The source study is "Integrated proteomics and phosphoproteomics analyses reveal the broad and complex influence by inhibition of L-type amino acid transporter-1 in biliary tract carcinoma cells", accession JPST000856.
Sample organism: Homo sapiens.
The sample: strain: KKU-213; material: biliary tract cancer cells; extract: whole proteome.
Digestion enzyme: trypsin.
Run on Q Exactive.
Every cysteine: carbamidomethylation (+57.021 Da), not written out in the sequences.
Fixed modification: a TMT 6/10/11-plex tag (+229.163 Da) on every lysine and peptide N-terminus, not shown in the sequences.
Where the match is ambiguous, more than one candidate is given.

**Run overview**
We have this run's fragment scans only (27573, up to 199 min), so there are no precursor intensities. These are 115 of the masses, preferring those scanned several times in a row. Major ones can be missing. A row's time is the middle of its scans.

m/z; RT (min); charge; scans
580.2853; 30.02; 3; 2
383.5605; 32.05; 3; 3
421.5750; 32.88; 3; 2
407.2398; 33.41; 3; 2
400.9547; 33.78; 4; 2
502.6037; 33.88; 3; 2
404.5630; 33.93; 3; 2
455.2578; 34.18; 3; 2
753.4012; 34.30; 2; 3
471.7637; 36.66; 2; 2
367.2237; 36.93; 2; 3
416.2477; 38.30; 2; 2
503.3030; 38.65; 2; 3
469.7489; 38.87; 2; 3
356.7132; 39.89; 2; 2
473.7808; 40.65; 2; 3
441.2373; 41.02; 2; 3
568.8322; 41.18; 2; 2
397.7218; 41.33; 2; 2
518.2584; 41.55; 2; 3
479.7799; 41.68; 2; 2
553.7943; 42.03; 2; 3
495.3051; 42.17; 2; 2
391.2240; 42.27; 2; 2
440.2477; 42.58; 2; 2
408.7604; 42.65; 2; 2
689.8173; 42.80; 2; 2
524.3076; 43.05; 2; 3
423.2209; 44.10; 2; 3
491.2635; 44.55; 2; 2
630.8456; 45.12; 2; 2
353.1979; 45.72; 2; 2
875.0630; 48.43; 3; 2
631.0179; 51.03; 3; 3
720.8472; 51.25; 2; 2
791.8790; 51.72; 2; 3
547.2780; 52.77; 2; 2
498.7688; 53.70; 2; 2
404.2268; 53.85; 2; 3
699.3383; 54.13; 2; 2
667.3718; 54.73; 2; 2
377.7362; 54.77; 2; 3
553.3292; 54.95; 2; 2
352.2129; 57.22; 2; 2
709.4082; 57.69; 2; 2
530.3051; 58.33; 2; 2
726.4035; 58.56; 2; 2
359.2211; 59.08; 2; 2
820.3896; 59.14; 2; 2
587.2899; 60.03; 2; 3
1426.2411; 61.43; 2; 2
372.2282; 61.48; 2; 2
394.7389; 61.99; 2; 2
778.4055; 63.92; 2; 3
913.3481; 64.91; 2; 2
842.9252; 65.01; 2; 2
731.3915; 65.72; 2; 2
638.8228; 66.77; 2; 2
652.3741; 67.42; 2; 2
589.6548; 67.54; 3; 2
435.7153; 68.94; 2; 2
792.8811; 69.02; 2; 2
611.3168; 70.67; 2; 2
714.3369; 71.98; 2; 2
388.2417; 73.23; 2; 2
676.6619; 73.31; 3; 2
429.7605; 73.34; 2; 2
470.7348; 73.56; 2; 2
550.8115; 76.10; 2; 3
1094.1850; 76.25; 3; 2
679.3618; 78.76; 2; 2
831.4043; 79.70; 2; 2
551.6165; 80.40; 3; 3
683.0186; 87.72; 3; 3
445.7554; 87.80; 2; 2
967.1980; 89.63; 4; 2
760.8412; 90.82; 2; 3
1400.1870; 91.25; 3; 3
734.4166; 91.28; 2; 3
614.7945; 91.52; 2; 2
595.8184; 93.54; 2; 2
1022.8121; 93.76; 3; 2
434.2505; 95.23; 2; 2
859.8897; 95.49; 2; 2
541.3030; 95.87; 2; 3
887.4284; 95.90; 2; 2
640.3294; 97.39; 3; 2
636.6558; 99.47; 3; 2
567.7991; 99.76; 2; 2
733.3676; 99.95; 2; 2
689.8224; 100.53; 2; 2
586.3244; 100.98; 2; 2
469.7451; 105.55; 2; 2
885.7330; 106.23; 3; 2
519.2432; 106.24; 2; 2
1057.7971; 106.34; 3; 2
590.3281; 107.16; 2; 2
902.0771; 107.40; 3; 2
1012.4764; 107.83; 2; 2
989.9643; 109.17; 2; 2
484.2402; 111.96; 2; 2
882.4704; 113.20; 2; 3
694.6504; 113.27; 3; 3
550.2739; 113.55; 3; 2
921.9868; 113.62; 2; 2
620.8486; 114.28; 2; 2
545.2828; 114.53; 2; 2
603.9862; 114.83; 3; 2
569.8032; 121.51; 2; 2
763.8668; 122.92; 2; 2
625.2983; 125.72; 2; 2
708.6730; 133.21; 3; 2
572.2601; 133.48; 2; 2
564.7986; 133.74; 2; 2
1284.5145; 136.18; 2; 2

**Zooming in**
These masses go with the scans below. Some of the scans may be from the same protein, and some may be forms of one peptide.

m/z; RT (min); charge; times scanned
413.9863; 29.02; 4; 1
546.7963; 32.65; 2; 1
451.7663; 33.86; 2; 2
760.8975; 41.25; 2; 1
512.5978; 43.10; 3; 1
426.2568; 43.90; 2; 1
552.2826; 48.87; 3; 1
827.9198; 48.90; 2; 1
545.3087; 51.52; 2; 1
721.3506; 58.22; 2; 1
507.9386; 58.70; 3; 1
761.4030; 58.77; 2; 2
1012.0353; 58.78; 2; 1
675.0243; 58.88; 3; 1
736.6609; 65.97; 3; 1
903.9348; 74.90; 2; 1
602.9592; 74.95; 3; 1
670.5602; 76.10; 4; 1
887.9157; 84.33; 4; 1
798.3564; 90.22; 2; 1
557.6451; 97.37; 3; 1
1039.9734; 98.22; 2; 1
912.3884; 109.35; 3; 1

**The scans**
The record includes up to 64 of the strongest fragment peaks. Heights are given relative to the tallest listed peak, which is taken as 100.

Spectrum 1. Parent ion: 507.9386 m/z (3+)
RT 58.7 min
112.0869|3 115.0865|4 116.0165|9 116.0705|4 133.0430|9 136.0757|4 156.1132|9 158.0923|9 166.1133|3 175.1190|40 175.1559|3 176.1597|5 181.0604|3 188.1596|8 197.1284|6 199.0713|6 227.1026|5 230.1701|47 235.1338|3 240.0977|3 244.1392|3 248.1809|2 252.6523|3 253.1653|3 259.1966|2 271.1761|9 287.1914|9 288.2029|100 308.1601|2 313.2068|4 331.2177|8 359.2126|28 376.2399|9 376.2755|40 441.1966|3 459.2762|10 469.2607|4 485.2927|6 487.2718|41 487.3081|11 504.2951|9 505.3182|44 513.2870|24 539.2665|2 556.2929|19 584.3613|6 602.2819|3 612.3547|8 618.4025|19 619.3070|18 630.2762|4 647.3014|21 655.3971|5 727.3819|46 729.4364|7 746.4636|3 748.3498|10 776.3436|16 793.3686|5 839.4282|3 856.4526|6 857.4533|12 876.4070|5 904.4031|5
Peptide call: EQCEQLEK
Reliability: 99%
Competing matches: nothing close
Annotation: y1 at 376.2755, y2 at 505.3182, y2^2 at 253.1653, y3 at 618.4025, y4 at 746.4636, b1 at 359.2126, b2 at 487.2718, b3 at 647.3014, b4 at 776.3436, b5 at 904.4031, y2-H2O at 487.3081, y4-NH3 at 729.4364, b2-H2O at 469.2607, b3-NH3 at 630.2762, a1 at 331.2177, a2 at 459.2762, a3 at 619.3070, a4 at 748.3498, a5 at 876.4070, imm. C(cam) at 133.0430, tag ion at 230.1701

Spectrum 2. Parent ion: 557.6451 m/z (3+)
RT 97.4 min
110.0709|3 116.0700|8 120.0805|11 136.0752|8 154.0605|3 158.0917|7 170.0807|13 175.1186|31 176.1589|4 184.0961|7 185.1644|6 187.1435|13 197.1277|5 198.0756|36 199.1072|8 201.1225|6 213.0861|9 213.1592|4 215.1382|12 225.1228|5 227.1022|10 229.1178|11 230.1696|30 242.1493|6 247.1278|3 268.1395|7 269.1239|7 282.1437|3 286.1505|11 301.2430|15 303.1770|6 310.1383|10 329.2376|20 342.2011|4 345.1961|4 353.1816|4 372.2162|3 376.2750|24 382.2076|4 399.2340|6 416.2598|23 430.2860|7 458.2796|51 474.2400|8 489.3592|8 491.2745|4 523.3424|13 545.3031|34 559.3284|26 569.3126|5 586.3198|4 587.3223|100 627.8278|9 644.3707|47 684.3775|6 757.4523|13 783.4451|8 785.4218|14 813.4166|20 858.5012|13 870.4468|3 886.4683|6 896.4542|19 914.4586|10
Peptide call: VEEPETLVELQR
Reliability: 99%
Competing matches: nothing close
Annotation: y1 at 175.1186, y2 at 303.1770, y3 at 416.2598, y4 at 545.3031, y5 at 644.3707, y6 at 757.4523, y7 at 858.5012, b1 at 329.2376, b2 at 458.2796, b3 at 587.3223, b4 at 684.3775, b5 at 813.4166, b6 at 914.4586, y1-NH3 at 158.0917, y2-NH3 at 286.1505, y3-NH3 at 399.2340, b3-H2O at 569.3126, b6-H2O at 896.4542, a1 at 301.2430, a2 at 430.2860, a3 at 559.3284, a5 at 785.4218, a6 at 886.4683, internal LV-CO at 185.1644, internal TL-CO at 187.1435, internal TL-H2O at 197.1277, internal EP-CO at 199.1072, internal VE-CO at 201.1225, internal LV at 213.1592, internal TL at 215.1382, internal EP at 227.1022, internal VE at 229.1178, internal LQ at 242.1493, internal LVE at 342.2011, tag ion at 230.1696

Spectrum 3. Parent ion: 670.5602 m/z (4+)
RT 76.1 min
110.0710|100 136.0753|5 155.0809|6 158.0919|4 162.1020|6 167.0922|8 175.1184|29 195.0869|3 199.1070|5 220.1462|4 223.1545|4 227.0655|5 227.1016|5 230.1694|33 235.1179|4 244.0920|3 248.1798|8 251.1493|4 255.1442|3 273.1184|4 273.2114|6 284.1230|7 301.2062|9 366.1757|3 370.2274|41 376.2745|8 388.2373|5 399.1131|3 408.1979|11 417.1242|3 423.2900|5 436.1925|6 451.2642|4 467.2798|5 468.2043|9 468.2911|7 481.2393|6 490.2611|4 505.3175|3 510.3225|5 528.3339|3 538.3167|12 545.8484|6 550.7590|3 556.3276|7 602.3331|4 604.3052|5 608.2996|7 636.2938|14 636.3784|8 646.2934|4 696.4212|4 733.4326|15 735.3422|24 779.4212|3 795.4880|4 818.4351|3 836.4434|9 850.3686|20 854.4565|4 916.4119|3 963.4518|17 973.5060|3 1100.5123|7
Peptide call: AS[Phospho]PAPGSGHPEGPGAHLDMNSLDR
Reliability: 99%
Competing matches: nothing close
Annotation: y1 at 175.1184, y4 at 490.2611, y5 at 604.3052, y6 at 735.3422, y7 at 850.3686, y8 at 963.4518, y9 at 1100.5123, y9^2 at 550.7590, b1 at 301.2062, b2 at 468.2043, b4 at 636.2938, y1-NH3 at 158.0919, y2-NH3 at 273.1184, b2-H3PO4 at 370.2274, b3-H3PO4 at 467.2798, b4-H3PO4 at 538.3167, b7-H3PO4 at 779.4212, b8-H3PO4 at 836.4434, b8-H2O at 916.4119, b9-H3PO4 at 973.5060, a1 at 273.2114, a4 at 608.2996, internal PG at 155.0809, internal GH-CO at 167.0922, internal GH at 195.0869, internal PE-CO at 199.1070, internal HL-CO at 223.1545, internal PE at 227.1016, internal HP at 235.1179, internal HL at 251.1493, internal PEG at 284.1230, internal HLD at 366.1757, internal PGSGH at 436.1925, imm. H at 110.0710, tag ion at 230.1694

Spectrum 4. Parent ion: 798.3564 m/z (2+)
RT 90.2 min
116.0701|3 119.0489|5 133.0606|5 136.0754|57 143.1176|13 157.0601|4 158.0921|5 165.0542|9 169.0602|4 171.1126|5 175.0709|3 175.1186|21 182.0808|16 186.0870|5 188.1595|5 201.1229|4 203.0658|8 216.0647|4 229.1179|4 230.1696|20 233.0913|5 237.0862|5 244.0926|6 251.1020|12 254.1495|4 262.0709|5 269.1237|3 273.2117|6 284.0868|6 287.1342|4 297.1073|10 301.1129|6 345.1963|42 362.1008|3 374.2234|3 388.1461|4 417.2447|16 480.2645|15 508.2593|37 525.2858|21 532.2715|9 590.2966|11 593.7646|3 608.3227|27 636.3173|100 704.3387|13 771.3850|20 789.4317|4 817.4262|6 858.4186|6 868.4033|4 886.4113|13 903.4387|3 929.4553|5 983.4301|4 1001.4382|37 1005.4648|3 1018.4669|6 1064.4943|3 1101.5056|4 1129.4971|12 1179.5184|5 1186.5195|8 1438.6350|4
Peptide call: DYQYSDQGIDY
Reliability: 99%
Competing matches: nothing close
Annotation: y1 at 182.0808, y2 at 297.1073, b1 at 345.1963, b2 at 508.2593, b3 at 636.3173, b5 at 886.4113, b6 at 1001.4382, b7 at 1129.4971, b8 at 1186.5195, b5-H2O at 868.4033, b6-H2O at 983.4301, a2 at 480.2645, a3 at 608.3227, a5 at 858.4186, a7 at 1101.5056, internal GI-CO at 143.1176, internal QG-CO at 158.0921, internal GI at 171.1126, internal SD-CO at 175.0709, internal QG at 186.0870, internal ID-CO at 201.1229, internal SD at 203.0658, internal ID at 229.1179, internal YS-H2O at 233.0913, internal DQ at 244.0926, internal YS at 251.1020, internal DQG at 301.1129, internal SDQG at 388.1461, imm. Y at 136.0754, tag ion at 230.1696
Likely interfering peptide: GSTDNLMDDIER (2+, m/z 797.88): y1 at 175.1186, b2 at 374.2234, y3 at 417.2447, y4 at 532.2715, b4 at 590.2966, b5 at 704.3387, b6 at 817.4262, y8 at 1005.4648

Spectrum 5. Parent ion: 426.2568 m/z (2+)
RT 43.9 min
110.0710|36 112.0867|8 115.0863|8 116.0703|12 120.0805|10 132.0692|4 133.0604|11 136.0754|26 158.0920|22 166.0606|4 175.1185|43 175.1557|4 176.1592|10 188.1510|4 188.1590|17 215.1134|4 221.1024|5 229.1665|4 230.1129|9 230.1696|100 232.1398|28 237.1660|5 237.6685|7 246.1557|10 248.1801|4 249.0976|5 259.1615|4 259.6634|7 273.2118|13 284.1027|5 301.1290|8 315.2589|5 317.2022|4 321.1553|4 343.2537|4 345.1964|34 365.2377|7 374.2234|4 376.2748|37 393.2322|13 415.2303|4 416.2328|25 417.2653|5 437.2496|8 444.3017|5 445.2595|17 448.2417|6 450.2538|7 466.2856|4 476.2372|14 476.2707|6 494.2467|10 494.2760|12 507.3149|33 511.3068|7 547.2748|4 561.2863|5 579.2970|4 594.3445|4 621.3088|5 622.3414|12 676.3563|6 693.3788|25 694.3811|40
Peptide call: unidentified

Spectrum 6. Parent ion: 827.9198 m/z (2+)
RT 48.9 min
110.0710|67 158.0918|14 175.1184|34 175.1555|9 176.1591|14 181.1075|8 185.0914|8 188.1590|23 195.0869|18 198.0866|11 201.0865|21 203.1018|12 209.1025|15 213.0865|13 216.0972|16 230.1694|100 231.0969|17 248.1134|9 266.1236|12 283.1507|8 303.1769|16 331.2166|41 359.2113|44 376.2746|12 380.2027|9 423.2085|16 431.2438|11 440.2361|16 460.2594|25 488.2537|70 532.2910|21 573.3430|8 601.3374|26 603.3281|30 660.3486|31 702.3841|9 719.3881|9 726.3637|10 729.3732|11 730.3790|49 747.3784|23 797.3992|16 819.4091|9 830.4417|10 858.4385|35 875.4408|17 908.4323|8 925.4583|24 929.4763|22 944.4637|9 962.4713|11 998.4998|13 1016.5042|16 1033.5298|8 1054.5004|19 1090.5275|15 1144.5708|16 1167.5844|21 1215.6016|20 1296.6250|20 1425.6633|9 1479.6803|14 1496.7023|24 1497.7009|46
Peptide call: EELEQASQAHGAR
Reliability: 99%
Competing matches: nothing close
Annotation: y1 at 175.1184, y3 at 303.1769, y4 at 440.2361, y7 at 726.3637, y8 at 797.3992, y9 at 925.4583, y10 at 1054.5004, y11 at 1167.5844, y12 at 1296.6250, b1 at 359.2113, b2 at 488.2537, b3 at 601.3374, b4 at 730.3790, b5 at 858.4385, b6 at 929.4763, b7 at 1016.5042, b8 at 1144.5708, b9 at 1215.6016, y1-NH3 at 158.0918, y4-NH3 at 423.2085, y9-NH3 at 908.4323, b7-H2O at 998.4998, a1 at 331.2166, a2 at 460.2594, a3 at 573.3430, a4 at 702.3841, a5 at 830.4417, p-NH3^2 at 819.4091, internal AH-CO at 181.1075, internal HG at 195.0869, internal SQ-H2O at 198.0866, internal AH at 209.1025, internal SQ at 216.0972, internal AHG at 266.1236, imm. H at 110.0710, tag ion at 230.1694

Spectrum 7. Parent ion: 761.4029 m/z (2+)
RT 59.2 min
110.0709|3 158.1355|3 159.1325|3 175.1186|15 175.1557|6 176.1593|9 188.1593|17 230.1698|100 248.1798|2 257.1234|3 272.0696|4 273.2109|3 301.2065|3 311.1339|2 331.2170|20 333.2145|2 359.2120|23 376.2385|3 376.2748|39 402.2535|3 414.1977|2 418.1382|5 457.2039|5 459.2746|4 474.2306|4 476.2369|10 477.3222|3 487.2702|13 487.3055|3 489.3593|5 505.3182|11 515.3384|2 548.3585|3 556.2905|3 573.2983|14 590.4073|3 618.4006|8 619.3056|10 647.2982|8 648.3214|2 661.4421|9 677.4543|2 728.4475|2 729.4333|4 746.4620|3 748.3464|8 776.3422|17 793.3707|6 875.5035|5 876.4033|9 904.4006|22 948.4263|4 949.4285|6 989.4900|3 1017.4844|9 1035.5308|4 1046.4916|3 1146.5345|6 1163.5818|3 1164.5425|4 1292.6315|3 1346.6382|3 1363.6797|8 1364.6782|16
Same neutral mass as scan 1, in a different charge state and at about the same time. Recurring here: scan 1's b2, b3, b4, b5, y1, y2, y3 and y4.
Peptide call: EQCEQLEK
Reliability: 99%
Competing matches: nothing close
Annotation: y1 at 376.2748, y2 at 505.3182, y3 at 618.4006, y4 at 746.4620, y5 at 875.5035, y6 at 1035.5308, y7 at 1163.5818, b1 at 359.2120, b2 at 487.2702, b3 at 647.2982, b4 at 776.3422, b5 at 904.4006, b6 at 1017.4844, b7 at 1146.5345, y2-H2O at 487.3055, y4-H2O at 728.4475, y4-NH3 at 729.4333, y7-H2O^2 at 573.2983, a1 at 331.2170, a2 at 459.2746, a3 at 619.3056, a4 at 748.3464, a5 at 876.4033, a6 at 989.4900, internal QCE at 418.1382, tag ion at 230.1698

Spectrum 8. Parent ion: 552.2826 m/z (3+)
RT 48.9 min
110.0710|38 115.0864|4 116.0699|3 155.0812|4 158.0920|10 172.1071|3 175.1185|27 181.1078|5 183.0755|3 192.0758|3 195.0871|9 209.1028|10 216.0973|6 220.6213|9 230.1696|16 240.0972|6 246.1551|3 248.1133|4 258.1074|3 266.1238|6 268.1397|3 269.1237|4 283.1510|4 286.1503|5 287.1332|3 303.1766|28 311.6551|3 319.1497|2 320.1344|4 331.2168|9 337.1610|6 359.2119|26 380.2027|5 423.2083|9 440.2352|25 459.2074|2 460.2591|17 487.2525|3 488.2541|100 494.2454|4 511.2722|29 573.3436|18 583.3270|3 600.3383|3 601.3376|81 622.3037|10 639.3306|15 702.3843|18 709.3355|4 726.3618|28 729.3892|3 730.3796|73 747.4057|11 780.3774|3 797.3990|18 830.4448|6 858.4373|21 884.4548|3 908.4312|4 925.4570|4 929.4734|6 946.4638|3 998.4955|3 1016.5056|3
Same neutral mass as scan 6, at another charge and at about the same time. Shared peaks include scan 6's b6, b7, y1, y3, y4, y7, y8 and y9.
Peptide call: EELEQASQAHGAR
Reliability: 99%
Competing matches: nothing close
Annotation: y1 at 175.1185, y2 at 246.1551, y3 at 303.1766, y4 at 440.2352, y4^2 at 220.6213, y5 at 511.2722, y6 at 639.3306, y7 at 726.3618, y8 at 797.3990, y9 at 925.4570, b1 at 359.2119, b2 at 488.2541, b3 at 601.3376, b4 at 730.3796, b5 at 858.4373, b6 at 929.4734, b7 at 1016.5056, y1-NH3 at 158.0920, y3-NH3 at 286.1503, y4-NH3 at 423.2083, y5-NH3 at 494.2454, y6-NH3 at 622.3037, y6-NH3^2 at 311.6551, y7-NH3 at 709.3355, y8-NH3 at 780.3774, y9-NH3 at 908.4312, b3-H2O at 583.3270, b7-H2O at 998.4955, a1 at 331.2168, a2 at 460.2591, a3 at 573.3436, a4 at 702.3843, a5 at 830.4448, internal AH-CO at 181.1078, internal HG at 195.0871, internal AH at 209.1028, internal SQ at 216.0973, internal EQ-H2O at 240.0972, internal EQ at 258.1074, internal AHG at 266.1238, internal QAS-H2O at 269.1237, internal QAS at 287.1332, internal QAH at 337.1610, imm. H at 110.0710, tag ion at 230.1696

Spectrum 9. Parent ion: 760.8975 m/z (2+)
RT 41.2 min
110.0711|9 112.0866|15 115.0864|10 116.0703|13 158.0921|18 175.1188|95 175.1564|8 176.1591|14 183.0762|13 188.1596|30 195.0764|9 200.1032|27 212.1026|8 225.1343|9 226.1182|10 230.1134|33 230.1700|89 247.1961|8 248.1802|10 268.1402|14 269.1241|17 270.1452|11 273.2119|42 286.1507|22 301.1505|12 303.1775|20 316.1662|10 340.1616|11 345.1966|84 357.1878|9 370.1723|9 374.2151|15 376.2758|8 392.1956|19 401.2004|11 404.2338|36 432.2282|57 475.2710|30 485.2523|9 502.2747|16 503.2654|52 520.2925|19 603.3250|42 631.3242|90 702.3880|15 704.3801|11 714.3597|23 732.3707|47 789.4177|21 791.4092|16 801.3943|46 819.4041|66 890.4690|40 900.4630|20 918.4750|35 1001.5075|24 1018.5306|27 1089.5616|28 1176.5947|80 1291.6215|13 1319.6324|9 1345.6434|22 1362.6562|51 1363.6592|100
Peptide call: DSAQTSVTQAQR
Reliability: 99%
Competing matches: nothing close
Annotation: y1 at 175.1188, y2 at 303.1775, y3 at 374.2151, y4 at 502.2747, y5 at 603.3250, y6 at 702.3880, y7 at 789.4177, y8 at 890.4690, y9 at 1018.5306, y10 at 1089.5616, y11 at 1176.5947, b1 at 345.1966, b2 at 432.2282, b3 at 503.2654, b4 at 631.3242, b5 at 732.3707, b6 at 819.4041, b7 at 918.4750, y1-NH3 at 158.0921, y2-NH3 at 286.1507, y3-NH3 at 357.1878, b3-H2O at 485.2523, b5-H2O at 714.3597, b6-H2O at 801.3943, b7-H2O at 900.4630, b8-H2O at 1001.5075, a2 at 404.2338, a3 at 475.2710, a5 at 704.3801, a6 at 791.4092, internal AQ at 200.1032, internal QT-H2O at 212.1026, internal QT at 230.1134, internal AQT at 301.1505, imm. R-NH3 at 112.0866, tag ion at 230.1700

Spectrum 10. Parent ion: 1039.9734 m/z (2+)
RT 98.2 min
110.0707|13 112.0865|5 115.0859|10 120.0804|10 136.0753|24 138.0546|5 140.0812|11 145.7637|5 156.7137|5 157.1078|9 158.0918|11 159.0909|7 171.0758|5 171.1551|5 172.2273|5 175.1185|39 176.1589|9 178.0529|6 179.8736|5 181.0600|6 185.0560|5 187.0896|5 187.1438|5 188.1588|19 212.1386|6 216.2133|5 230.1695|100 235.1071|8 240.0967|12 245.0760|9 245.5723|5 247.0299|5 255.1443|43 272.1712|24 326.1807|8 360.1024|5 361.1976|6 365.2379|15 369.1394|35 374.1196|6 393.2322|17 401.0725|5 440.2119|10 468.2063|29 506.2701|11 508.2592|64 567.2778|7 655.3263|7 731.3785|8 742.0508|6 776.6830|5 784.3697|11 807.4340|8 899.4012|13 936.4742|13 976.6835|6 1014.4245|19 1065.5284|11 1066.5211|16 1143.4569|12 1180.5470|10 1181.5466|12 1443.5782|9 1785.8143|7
Peptide call: YDFEDDEESTIYAPR
Reliability: 99%
Competing matches: nothing close
Annotation: y1 at 175.1185, y2 at 272.1712, y4 at 506.2701, y7 at 807.4340, y8 at 936.4742, y9 at 1065.5284, y10 at 1180.5470, b1 at 393.2322, b2 at 508.2592, b3 at 655.3263, b4 at 784.3697, b5 at 899.4012, b6 at 1014.4245, b7 at 1143.4569, y1-H2O at 157.1078, y1-NH3 at 158.0918, y2-NH3 at 255.1443, y3-NH3 at 326.1807, a1 at 365.2379, internal YA at 235.1071, internal ED at 245.0760, internal EDD at 360.1024, internal DEE at 374.1196, imm. R-NH3 at 112.0865, imm. F at 120.0804, imm. Y at 136.0753, tag ion at 230.1695, y10 iso1 at 1181.5466

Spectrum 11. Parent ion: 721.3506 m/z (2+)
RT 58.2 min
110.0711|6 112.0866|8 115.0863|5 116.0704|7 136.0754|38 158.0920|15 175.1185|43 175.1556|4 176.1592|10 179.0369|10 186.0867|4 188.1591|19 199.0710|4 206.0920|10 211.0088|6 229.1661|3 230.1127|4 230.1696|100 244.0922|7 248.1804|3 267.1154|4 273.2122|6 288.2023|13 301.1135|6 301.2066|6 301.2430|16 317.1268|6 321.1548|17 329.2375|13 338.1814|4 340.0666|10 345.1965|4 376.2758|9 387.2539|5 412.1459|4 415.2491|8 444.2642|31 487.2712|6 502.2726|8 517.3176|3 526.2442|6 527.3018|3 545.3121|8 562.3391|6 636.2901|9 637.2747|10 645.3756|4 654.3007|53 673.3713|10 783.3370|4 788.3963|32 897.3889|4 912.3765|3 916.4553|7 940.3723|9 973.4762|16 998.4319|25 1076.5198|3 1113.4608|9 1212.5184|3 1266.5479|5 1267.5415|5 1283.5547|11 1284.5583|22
Peptide call: VDTQDQGMYR
Reliability: 99%
Competing matches: nothing close
Annotation: y1 at 175.1185, y2 at 338.1814, y4 at 526.2442, y5 at 654.3007, y7 at 897.3889, y8 at 998.4319, y9 at 1113.4608, b1 at 329.2375, b2 at 444.2642, b3 at 545.3121, b4 at 673.3713, b5 at 788.3963, b6 at 916.4553, b7 at 973.4762, y1-NH3 at 158.0920, y2-NH3 at 321.1548, y5-NH3 at 637.2747, b3-H2O at 527.3018, a1 at 301.2430, a3 at 517.3176, a4 at 645.3756, internal QG at 186.0867, internal TQ at 230.1127, internal QD at 244.0922, internal DQG at 301.1135, internal QGM at 317.1268, imm. R-NH3 at 112.0866, imm. Y at 136.0754, tag ion at 230.1696

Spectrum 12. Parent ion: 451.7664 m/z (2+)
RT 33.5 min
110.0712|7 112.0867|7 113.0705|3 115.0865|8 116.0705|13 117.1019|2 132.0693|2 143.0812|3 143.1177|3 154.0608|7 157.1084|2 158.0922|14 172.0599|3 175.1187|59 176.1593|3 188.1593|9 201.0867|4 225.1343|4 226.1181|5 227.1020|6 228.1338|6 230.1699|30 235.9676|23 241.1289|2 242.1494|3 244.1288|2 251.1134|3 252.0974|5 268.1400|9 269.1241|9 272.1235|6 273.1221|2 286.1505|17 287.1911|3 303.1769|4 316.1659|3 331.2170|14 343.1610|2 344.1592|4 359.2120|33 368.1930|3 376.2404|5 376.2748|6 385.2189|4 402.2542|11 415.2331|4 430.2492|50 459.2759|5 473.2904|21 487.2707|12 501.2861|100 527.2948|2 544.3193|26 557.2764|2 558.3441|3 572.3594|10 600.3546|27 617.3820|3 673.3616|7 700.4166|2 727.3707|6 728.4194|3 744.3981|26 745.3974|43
Peptide call: Q[Deamidated]AAGGLR
Reliability: 80%
Competing matches: nothing close
Annotation: y1 at 175.1187, y6 at 544.3193, b1 at 359.2120, b2 at 430.2492, b3 at 501.2861, b6 at 728.4194, y1-H2O at 157.1084, y1-NH3 at 158.0922, y4-NH3 at 385.2189, y6-NH3 at 527.2948, a1 at 331.2170, a2 at 402.2542, a6 at 700.4166, internal AA-CO at 115.0865, internal AA at 143.0812, internal GGL at 228.1338, imm. R-NH3 at 112.0867, tag ion at 230.1699

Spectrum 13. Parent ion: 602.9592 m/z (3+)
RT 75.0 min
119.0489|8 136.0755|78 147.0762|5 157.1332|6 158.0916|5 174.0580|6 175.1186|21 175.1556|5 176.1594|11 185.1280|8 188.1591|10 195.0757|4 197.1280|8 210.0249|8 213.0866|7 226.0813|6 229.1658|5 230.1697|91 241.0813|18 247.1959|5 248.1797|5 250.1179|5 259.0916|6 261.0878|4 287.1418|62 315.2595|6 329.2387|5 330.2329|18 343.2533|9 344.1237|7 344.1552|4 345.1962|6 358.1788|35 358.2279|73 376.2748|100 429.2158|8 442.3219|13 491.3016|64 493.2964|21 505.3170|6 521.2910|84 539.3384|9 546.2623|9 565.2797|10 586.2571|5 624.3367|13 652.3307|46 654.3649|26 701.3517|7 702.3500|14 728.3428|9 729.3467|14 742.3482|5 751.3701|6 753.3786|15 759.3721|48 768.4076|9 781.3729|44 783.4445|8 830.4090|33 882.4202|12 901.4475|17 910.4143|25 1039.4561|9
Peptide call: QYMEEENYDK
Reliability: 99%
Competing matches: nothing close
Annotation: y1 at 376.2748, y2 at 491.3016, y3 at 654.3649, y4 at 768.4076, b1 at 358.2279, b2 at 521.2910, b3 at 652.3307, b4 at 781.3729, b5 at 910.4143, b6 at 1039.4561, a1 at 330.2329, a2 at 493.2964, a3 at 624.3367, a4 at 753.3786, a5 at 882.4202, internal EE-H2O at 241.0813, internal EE at 259.0916, internal ME at 261.0878, imm. Y at 136.0755, tag ion at 230.1697

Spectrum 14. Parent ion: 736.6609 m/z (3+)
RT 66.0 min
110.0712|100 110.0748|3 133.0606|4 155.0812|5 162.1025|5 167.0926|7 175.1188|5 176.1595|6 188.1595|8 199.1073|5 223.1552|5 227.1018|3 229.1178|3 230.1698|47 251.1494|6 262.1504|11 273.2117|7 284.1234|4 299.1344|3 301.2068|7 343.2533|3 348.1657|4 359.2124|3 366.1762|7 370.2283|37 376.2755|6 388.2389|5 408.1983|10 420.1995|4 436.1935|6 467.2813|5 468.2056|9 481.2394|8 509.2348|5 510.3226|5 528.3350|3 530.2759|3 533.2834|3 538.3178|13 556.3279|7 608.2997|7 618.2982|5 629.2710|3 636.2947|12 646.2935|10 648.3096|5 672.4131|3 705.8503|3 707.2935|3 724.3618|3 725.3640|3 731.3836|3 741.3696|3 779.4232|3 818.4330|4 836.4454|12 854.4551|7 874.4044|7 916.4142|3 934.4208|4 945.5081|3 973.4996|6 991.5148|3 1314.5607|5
Relative to scan 3, this peptide measures about 471.25 Da lighter. The peaks in common include that scan's b1, b2 and b4. Moved by the same mass: scan 3's y9 to 629.2710 (y5 here).
Peptide call: AS[Phospho]PAPGSGHPEGPGAHLDMN
Reliability: 99%
Competing matches: nothing close
Annotation: y1 at 133.0606, y5 at 629.2710, b1 at 301.2068, b2 at 468.2056, b4 at 636.2947, b8 at 934.4208, y13-NH3 at 1314.5607, b2-H3PO4 at 370.2283, b3-H3PO4 at 467.2813, b4-H3PO4 at 538.3178, b7-H3PO4 at 779.4232, b8-H3PO4 at 836.4454, b8-H2O at 916.4142, b9-H3PO4 at 973.4996, b14-H3PO4^2 at 705.8503, b15-H3PO4^2 at 741.3696, a1 at 273.2117, a4 at 608.2997, internal PG at 155.0812, internal PE-CO at 199.1073, internal HL-CO at 223.1552, internal PE at 227.1018, internal LD at 229.1178, internal HL at 251.1494, internal PEG at 284.1234, internal PGSG at 299.1344, internal HLD at 366.1762, internal PGSGH at 436.1935, internal PEGPGA at 509.2348, imm. H at 110.0712, tag ion at 230.1698

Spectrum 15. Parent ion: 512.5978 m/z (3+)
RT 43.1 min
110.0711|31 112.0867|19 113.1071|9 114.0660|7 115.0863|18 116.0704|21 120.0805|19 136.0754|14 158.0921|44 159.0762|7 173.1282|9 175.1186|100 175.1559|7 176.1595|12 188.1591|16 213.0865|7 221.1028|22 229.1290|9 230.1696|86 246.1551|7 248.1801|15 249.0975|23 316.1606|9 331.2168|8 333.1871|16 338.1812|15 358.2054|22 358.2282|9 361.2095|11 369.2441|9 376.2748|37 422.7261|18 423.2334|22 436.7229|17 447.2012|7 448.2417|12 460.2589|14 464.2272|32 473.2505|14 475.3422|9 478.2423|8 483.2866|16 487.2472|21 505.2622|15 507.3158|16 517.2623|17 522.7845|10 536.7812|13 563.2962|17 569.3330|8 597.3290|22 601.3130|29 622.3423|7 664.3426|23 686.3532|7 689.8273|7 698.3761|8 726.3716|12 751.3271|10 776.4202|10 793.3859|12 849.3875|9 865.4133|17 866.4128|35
Peptide call: RNNEETVMSAR
Reliability: 99%
Competing matches: nothing close
Annotation: y1 at 175.1186, y2 at 246.1551, y3 at 333.1871, y4 at 464.2272, y5 at 563.2962, y6 at 664.3426, y7 at 793.3859, b5^2 at 436.7229, b6^2 at 487.2472, b7^2 at 536.7812, y1-NH3 at 158.0921, y2-NH3 at 229.1290, y3-NH3 at 316.1606, y4-NH3 at 447.2012, b2-NH3 at 483.2866, b3-NH3 at 597.3290, b4-NH3 at 726.3716, b6-H2O^2 at 478.2423, imm. R-NH3 at 112.0867, tag ion at 230.1696

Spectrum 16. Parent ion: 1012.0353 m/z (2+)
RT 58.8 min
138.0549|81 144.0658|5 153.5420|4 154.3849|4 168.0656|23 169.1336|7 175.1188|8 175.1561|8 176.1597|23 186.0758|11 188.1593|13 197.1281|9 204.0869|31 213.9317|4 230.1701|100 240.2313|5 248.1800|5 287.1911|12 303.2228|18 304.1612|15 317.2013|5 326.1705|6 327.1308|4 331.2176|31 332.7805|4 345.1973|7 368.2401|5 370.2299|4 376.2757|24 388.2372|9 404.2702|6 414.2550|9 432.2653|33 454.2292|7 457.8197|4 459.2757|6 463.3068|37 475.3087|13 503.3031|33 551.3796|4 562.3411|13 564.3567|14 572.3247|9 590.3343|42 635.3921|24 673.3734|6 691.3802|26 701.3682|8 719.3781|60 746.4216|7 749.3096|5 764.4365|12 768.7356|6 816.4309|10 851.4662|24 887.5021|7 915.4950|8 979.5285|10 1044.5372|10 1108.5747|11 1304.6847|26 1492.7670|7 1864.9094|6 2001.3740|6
Peptide call: TTASEPVEQSEATSK
Reliability: 99%
Competing matches: nothing close
Annotation: y1 at 376.2757, y2 at 463.3068, y3 at 564.3567, y4 at 635.3921, y5 at 764.4365, y6 at 851.4662, y7 at 979.5285, y8 at 1108.5747, y10 at 1304.6847, b1 at 331.2176, b2 at 432.2653, b3 at 503.3031, b4 at 590.3343, b5 at 719.3781, b6 at 816.4309, b7 at 915.4950, b8 at 1044.5372, y5-H2O at 746.4216, b2-H2O at 414.2550, b4-H2O at 572.3247, b5-H2O at 701.3682, a1 at 303.2228, a2 at 404.2702, a3 at 475.3087, a4 at 562.3411, a5 at 691.3802, a7 at 887.5021, internal PV-CO at 169.1336, internal PV at 197.1281, internal EPV at 326.1705, internal PVEQ at 454.2292, tag ion at 230.1701

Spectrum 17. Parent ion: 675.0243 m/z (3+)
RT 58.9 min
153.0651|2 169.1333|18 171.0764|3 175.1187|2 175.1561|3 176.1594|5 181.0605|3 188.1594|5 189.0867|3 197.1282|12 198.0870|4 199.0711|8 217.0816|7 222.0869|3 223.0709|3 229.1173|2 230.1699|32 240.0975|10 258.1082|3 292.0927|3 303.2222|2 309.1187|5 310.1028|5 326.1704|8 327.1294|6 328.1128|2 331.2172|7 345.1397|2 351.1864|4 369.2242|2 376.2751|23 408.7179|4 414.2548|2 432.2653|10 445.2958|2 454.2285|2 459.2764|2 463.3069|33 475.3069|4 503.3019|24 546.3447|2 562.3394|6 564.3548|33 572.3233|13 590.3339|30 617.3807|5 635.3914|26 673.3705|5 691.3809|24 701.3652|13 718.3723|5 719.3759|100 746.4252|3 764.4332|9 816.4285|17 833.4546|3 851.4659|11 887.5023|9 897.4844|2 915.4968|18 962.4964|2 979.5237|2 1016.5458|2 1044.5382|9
Same neutral mass as scan 16, in a different charge state and at about the same time. Shared peaks include scan 16's b8, y1, y2, y3, y4, y5, y6 and y7.
Peptide call: TTASEPVEQSEATSK
Reliability: 99%
Competing matches: nothing close
Annotation: y1 at 376.2751, y2 at 463.3069, y3 at 564.3548, y4 at 635.3914, y5 at 764.4332, y6 at 851.4659, y7 at 979.5237, b1 at 331.2172, b2 at 432.2653, b3 at 503.3019, b4 at 590.3339, b5 at 719.3759, b6 at 816.4285, b7 at 915.4968, b8 at 1044.5382, y2-H2O at 445.2958, y3-H2O at 546.3447, y4-H2O at 617.3807, y5-H2O at 746.4252, y6-H2O at 833.4546, y7-NH3 at 962.4964, b2-H2O at 414.2548, b4-H2O at 572.3233, b5-H2O at 701.3652, b7-H2O at 897.4844, a1 at 303.2222, a3 at 475.3069, a4 at 562.3394, a5 at 691.3809, a7 at 887.5023, a8 at 1016.5458, internal PV-CO at 169.1333, internal TS-H2O at 171.0764, internal TS at 189.0867, internal PV at 197.1282, internal SE-H2O at 199.0711, internal SE at 217.0816, internal VE at 229.1173, internal EQ-H2O at 240.0975, internal EQ at 258.1082, internal EPV at 326.1704, internal EQS-H2O at 327.1294, internal EQS at 345.1397, internal PVEQ at 454.2285, tag ion at 230.1699

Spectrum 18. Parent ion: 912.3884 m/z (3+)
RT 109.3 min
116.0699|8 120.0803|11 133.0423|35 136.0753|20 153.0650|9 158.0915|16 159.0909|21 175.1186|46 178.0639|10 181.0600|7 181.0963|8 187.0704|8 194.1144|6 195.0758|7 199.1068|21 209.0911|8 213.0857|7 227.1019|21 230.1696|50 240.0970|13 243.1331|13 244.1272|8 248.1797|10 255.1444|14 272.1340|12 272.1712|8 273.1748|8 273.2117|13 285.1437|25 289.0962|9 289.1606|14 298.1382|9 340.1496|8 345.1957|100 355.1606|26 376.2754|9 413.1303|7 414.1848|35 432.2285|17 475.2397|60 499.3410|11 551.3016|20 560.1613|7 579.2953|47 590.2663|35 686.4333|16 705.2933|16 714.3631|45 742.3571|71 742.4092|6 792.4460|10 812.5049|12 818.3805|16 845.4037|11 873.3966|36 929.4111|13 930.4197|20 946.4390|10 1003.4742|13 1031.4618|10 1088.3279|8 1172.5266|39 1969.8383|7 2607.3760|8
Peptide call: N[Deamidated]SFYMGTCQDEPEQLDDWNR
Reliability: 99%
Competing matches: nothing close
Annotation: y1 at 175.1186, y2 at 289.1606, y3 at 475.2397, y4 at 590.2663, y5 at 705.2933, y6 at 818.3805, y7 at 946.4390, y9 at 1172.5266, b1 at 345.1957, b2 at 432.2285, b3 at 579.2953, b4 at 742.3571, b5 at 873.3966, b6 at 930.4197, b7 at 1031.4618, y1-NH3 at 158.0915, y2-NH3 at 272.1340, y7-NH3 at 929.4111, a3 at 551.3016, a4 at 714.3631, a5 at 845.4037, a7 at 1003.4742, internal EP-CO at 199.1068, internal EP-H2O at 209.0911, internal EP at 227.1019, internal CQ at 289.0962, internal PEQ at 355.1606, imm. F at 120.0803, imm. C(cam) at 133.0423, imm. Y at 136.0753, imm. W at 159.0909, tag ion at 230.1696

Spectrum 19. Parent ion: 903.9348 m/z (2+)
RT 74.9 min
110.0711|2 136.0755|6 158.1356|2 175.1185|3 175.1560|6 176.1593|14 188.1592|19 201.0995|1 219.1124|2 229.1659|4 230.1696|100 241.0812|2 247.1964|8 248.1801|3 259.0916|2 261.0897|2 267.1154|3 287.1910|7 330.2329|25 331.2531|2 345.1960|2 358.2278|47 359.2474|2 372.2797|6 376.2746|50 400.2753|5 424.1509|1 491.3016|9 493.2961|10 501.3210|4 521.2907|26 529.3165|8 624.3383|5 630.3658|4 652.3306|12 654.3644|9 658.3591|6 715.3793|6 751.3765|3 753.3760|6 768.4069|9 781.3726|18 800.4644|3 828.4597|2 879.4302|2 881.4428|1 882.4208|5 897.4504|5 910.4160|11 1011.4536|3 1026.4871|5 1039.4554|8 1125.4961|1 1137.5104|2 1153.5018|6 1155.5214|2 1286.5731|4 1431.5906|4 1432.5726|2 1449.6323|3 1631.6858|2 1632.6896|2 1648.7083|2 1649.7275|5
The same neutral mass as scan 13, at another charge and at about the same time. Recurring here: scan 13's b3, b4, b5, b6, y1, y2, y3 and y4.
Peptide call: QYMEEENYDK
Reliability: 99%
Competing matches: nothing close
Annotation: y1 at 376.2746, y2 at 491.3016, y3 at 654.3644, y4 at 768.4069, y5 at 897.4504, y6 at 1026.4871, y8 at 1286.5731, y9 at 1449.6323, b1 at 358.2278, b2 at 521.2907, b3 at 652.3306, b4 at 781.3726, b5 at 910.4160, b6 at 1039.4554, b7 at 1153.5018, b9 at 1431.5906, y1-NH3 at 359.2474, y4-NH3 at 751.3765, y5-H2O at 879.4302, a1 at 330.2329, a2 at 493.2961, a3 at 624.3383, a4 at 753.3760, a5 at 882.4208, internal EE-H2O at 241.0812, internal EE at 259.0916, internal ME at 261.0897, internal YME at 424.1509, imm. Y at 136.0755, tag ion at 230.1696

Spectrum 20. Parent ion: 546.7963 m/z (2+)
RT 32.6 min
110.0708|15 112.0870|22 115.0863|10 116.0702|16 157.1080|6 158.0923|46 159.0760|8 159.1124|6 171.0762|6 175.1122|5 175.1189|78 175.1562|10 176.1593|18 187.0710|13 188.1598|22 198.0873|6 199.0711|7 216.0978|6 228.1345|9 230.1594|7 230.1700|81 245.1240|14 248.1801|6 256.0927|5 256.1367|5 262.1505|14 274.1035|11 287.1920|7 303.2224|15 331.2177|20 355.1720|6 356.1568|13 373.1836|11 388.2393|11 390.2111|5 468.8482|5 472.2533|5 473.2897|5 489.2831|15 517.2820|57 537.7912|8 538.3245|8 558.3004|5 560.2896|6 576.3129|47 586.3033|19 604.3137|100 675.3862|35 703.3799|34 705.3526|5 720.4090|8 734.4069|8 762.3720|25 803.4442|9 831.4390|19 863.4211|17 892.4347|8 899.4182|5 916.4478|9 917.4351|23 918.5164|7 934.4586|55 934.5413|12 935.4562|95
Peptide call: TGESVQSR
Reliability: 99%
Competing matches: nothing close
Annotation: y1 at 175.1189, y2 at 262.1505, y3 at 390.2111, y4 at 489.2831, y5 at 576.3129, y6 at 705.3526, y7 at 762.3720, b1 at 331.2177, b2 at 388.2393, b3 at 517.2820, b4 at 604.3137, b5 at 703.3799, b6 at 831.4390, y1-H2O at 157.1080, y1-NH3 at 158.0923, y2-NH3 at 245.1240, y3-NH3 at 373.1836, y4-NH3 at 472.2533, y5-H2O at 558.3004, b4-H2O at 586.3033, a1 at 303.2224, a5 at 675.3862, a6 at 803.4442, p-H2O^2 at 537.7912, internal GE-CO at 159.0760, internal GE at 187.0710, internal QS-H2O at 198.0873, internal QS at 216.0978, internal VQ at 228.1345, internal GES-H2O at 256.0927, internal GES at 274.1035, imm. R-NH3 at 112.0870, tag ion at 230.1700

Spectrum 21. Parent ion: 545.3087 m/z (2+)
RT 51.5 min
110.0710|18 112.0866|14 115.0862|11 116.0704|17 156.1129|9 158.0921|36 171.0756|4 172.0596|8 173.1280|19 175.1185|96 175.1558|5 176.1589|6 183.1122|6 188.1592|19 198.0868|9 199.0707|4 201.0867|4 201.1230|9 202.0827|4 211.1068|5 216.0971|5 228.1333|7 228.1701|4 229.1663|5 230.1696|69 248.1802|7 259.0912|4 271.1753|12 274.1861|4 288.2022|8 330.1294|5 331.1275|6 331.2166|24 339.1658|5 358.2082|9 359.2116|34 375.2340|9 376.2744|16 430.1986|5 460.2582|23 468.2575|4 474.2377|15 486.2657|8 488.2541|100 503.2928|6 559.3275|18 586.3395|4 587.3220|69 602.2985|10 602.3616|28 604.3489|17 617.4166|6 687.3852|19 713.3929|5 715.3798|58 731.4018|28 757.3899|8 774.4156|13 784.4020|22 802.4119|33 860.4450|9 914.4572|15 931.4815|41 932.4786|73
Peptide call: EEVQSLR
Reliability: 99%
Competing matches: nothing close
Annotation: y1 at 175.1185, y2 at 288.2022, y3 at 375.2340, y4 at 503.2928, y5 at 602.3616, y6 at 731.4018, b1 at 359.2116, b2 at 488.2541, b3 at 587.3220, b4 at 715.3798, b5 at 802.4119, y1-NH3 at 158.0921, y2-NH3 at 271.1753, y3-NH3 at 358.2082, y4-NH3 at 486.2657, y6-H2O at 713.3929, b5-H2O at 784.4020, a1 at 331.2166, a2 at 460.2582, a3 at 559.3275, a4 at 687.3852, a5 at 774.4156, internal SL-CO at 173.1280, internal SL-H2O at 183.1122, internal QS-H2O at 198.0868, internal SL at 201.1230, internal QS at 216.0971, internal VQ at 228.1333, imm. R-NH3 at 112.0866, tag ion at 230.1696

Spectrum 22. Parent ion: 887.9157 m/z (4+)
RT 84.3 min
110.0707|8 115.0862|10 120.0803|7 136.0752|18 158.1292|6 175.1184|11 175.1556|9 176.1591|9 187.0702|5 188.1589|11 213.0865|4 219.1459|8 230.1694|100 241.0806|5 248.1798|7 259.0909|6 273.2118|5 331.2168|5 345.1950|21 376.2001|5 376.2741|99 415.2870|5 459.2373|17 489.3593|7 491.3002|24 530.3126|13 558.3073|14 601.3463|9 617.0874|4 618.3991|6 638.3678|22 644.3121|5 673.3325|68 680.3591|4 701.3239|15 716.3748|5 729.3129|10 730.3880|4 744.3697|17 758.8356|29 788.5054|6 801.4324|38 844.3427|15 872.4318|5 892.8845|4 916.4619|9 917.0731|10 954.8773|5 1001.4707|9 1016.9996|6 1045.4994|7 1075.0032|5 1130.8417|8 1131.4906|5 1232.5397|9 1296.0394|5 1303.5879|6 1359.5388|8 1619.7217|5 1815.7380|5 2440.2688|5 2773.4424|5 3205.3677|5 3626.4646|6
Peptide call: DNVDAQEREDDGKGEEEEEDYFDK
Reliability: 99%
Competing matches: nothing close
Annotation: y1 at 376.2741, y2 at 491.3002, y3 at 638.3678, y4 at 801.4324, y5 at 916.4619, y6 at 1045.4994, y8 at 1303.5879, b1 at 345.1950, b2 at 459.2373, b3 at 558.3073, b4 at 673.3325, b5 at 744.3697, b6 at 872.4318, b7 at 1001.4707, b10^2 at 701.3239, b11^2 at 758.8356, b13^3 at 644.3121, a3 at 530.3126, a5 at 716.3748, internal DA at 187.0702, internal EE-H2O at 241.0806, internal EE at 259.0909, internal GK at 415.2870, internal GKGE at 601.3463, imm. F at 120.0803, imm. Y at 136.0752, tag ion at 230.1694

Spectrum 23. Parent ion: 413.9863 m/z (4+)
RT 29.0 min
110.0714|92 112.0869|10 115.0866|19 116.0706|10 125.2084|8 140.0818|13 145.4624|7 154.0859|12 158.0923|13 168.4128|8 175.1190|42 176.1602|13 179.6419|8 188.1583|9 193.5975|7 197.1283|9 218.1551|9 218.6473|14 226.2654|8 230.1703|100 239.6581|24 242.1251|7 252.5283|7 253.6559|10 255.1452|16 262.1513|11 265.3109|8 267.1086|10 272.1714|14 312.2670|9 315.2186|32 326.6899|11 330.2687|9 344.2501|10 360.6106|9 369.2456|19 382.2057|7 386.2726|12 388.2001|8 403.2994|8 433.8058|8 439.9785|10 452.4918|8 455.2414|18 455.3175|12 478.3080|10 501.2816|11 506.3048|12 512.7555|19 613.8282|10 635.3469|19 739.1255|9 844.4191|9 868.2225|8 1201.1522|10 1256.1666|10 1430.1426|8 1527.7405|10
Peptide call: RHEQEDKPR
Reliability: 99%
Competing matches: nothing close
Annotation: y1 at 175.1190, y2 at 272.1714, y3^2 at 315.2186, y6^2 at 501.2816, b1 at 386.2726, b3^2 at 326.6899, b5^2 at 455.2414, b6^2 at 512.7555, y1-NH3 at 158.0923, y2-NH3 at 255.1452, b2-NH3 at 506.3048, b2-NH3^2 at 253.6559, b3-NH3 at 635.3469, b4-NH3^2 at 382.2057, imm. H at 110.0714, imm. R-NH3 at 112.0869, tag ion at 230.1703

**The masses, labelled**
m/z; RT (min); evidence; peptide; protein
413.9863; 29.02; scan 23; RHEQEDKPR; NSRP1
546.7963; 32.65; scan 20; TGESVQSR; FBXO38
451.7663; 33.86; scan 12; Q[Deamidated]AAGGLR (uncertain); NUMA1 (or a close relative), if the peptide is right
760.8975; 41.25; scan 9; DSAQTSVTQAQR; NUMA1
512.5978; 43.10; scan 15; RNNEETVMSAR; NSRP1
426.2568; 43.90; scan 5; unassigned; -
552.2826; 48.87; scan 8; EELEQASQAHGAR; NUMA1
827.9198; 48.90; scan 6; EELEQASQAHGAR; NUMA1
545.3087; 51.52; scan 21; EEVQSLR; NUMA1
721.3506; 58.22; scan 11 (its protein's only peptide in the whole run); VDTQDQGMYR; ARFGEF1 (rests on one peptide)
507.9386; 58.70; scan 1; EQCEQLEK; UQCRH (or a close relative)
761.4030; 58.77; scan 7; EQCEQLEK; UQCRH (or a close relative)
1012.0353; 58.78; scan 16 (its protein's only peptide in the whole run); TTASEPVEQSEATSK; WTAP (rests on one peptide)
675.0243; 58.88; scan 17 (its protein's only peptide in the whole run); TTASEPVEQSEATSK; WTAP (rests on one peptide)
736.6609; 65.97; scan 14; AS[Phospho]PAPGSGHPEGPGAHLDMN; TOMM70
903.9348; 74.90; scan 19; QYMEEENYDK; TOMM70
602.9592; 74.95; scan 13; QYMEEENYDK; TOMM70
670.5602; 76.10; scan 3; AS[Phospho]PAPGSGHPEGPGAHLDMNSLDR; TOMM70
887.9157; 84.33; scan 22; DNVDAQEREDDGKGEEEEEDYFDK; ZNF106
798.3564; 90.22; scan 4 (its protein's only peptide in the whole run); DYQYSDQGIDY; CNN3 (rests on one peptide)
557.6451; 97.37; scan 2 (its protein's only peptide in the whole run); VEEPETLVELQR; ATPAF2 (rests on one peptide)
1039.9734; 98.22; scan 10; YDFEDDEESTIYAPR; FBXO38
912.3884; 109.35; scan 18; N[Deamidated]SFYMGTCQDEPEQLDDWNR; NUMA1

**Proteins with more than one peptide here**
- Scans 3, 13, 14 and 19: 3 peptides of Mitochondrial import receptor subunit TOM70 (TOMM70, O94826). These scans cover residues 90-113 and 303-312 of its 608 residues.
- Scans 6, 8, 9, 18 and 21: 4 peptides of Nuclear mitotic apparatus protein 1 (NUMA1, Q14980). These scans cover residues 483-495, 632-643, 1292-1298 and 1900-1919 of its 2115 residues. Scan 12 may belong here too.
- Scans 10 and 20: 2 peptides of F-box only protein 38 (FBXO38, Q6PIJ6). These scans cover residues 629-636 and 1122-1136 of its 1188 residues.
- Scans 15 and 23: 2 peptides of Nuclear speckle splicing regulatory protein 1 (NSRP1, Q9H0G5). These scans cover residues 358-366 and 526-536 of its 558 residues.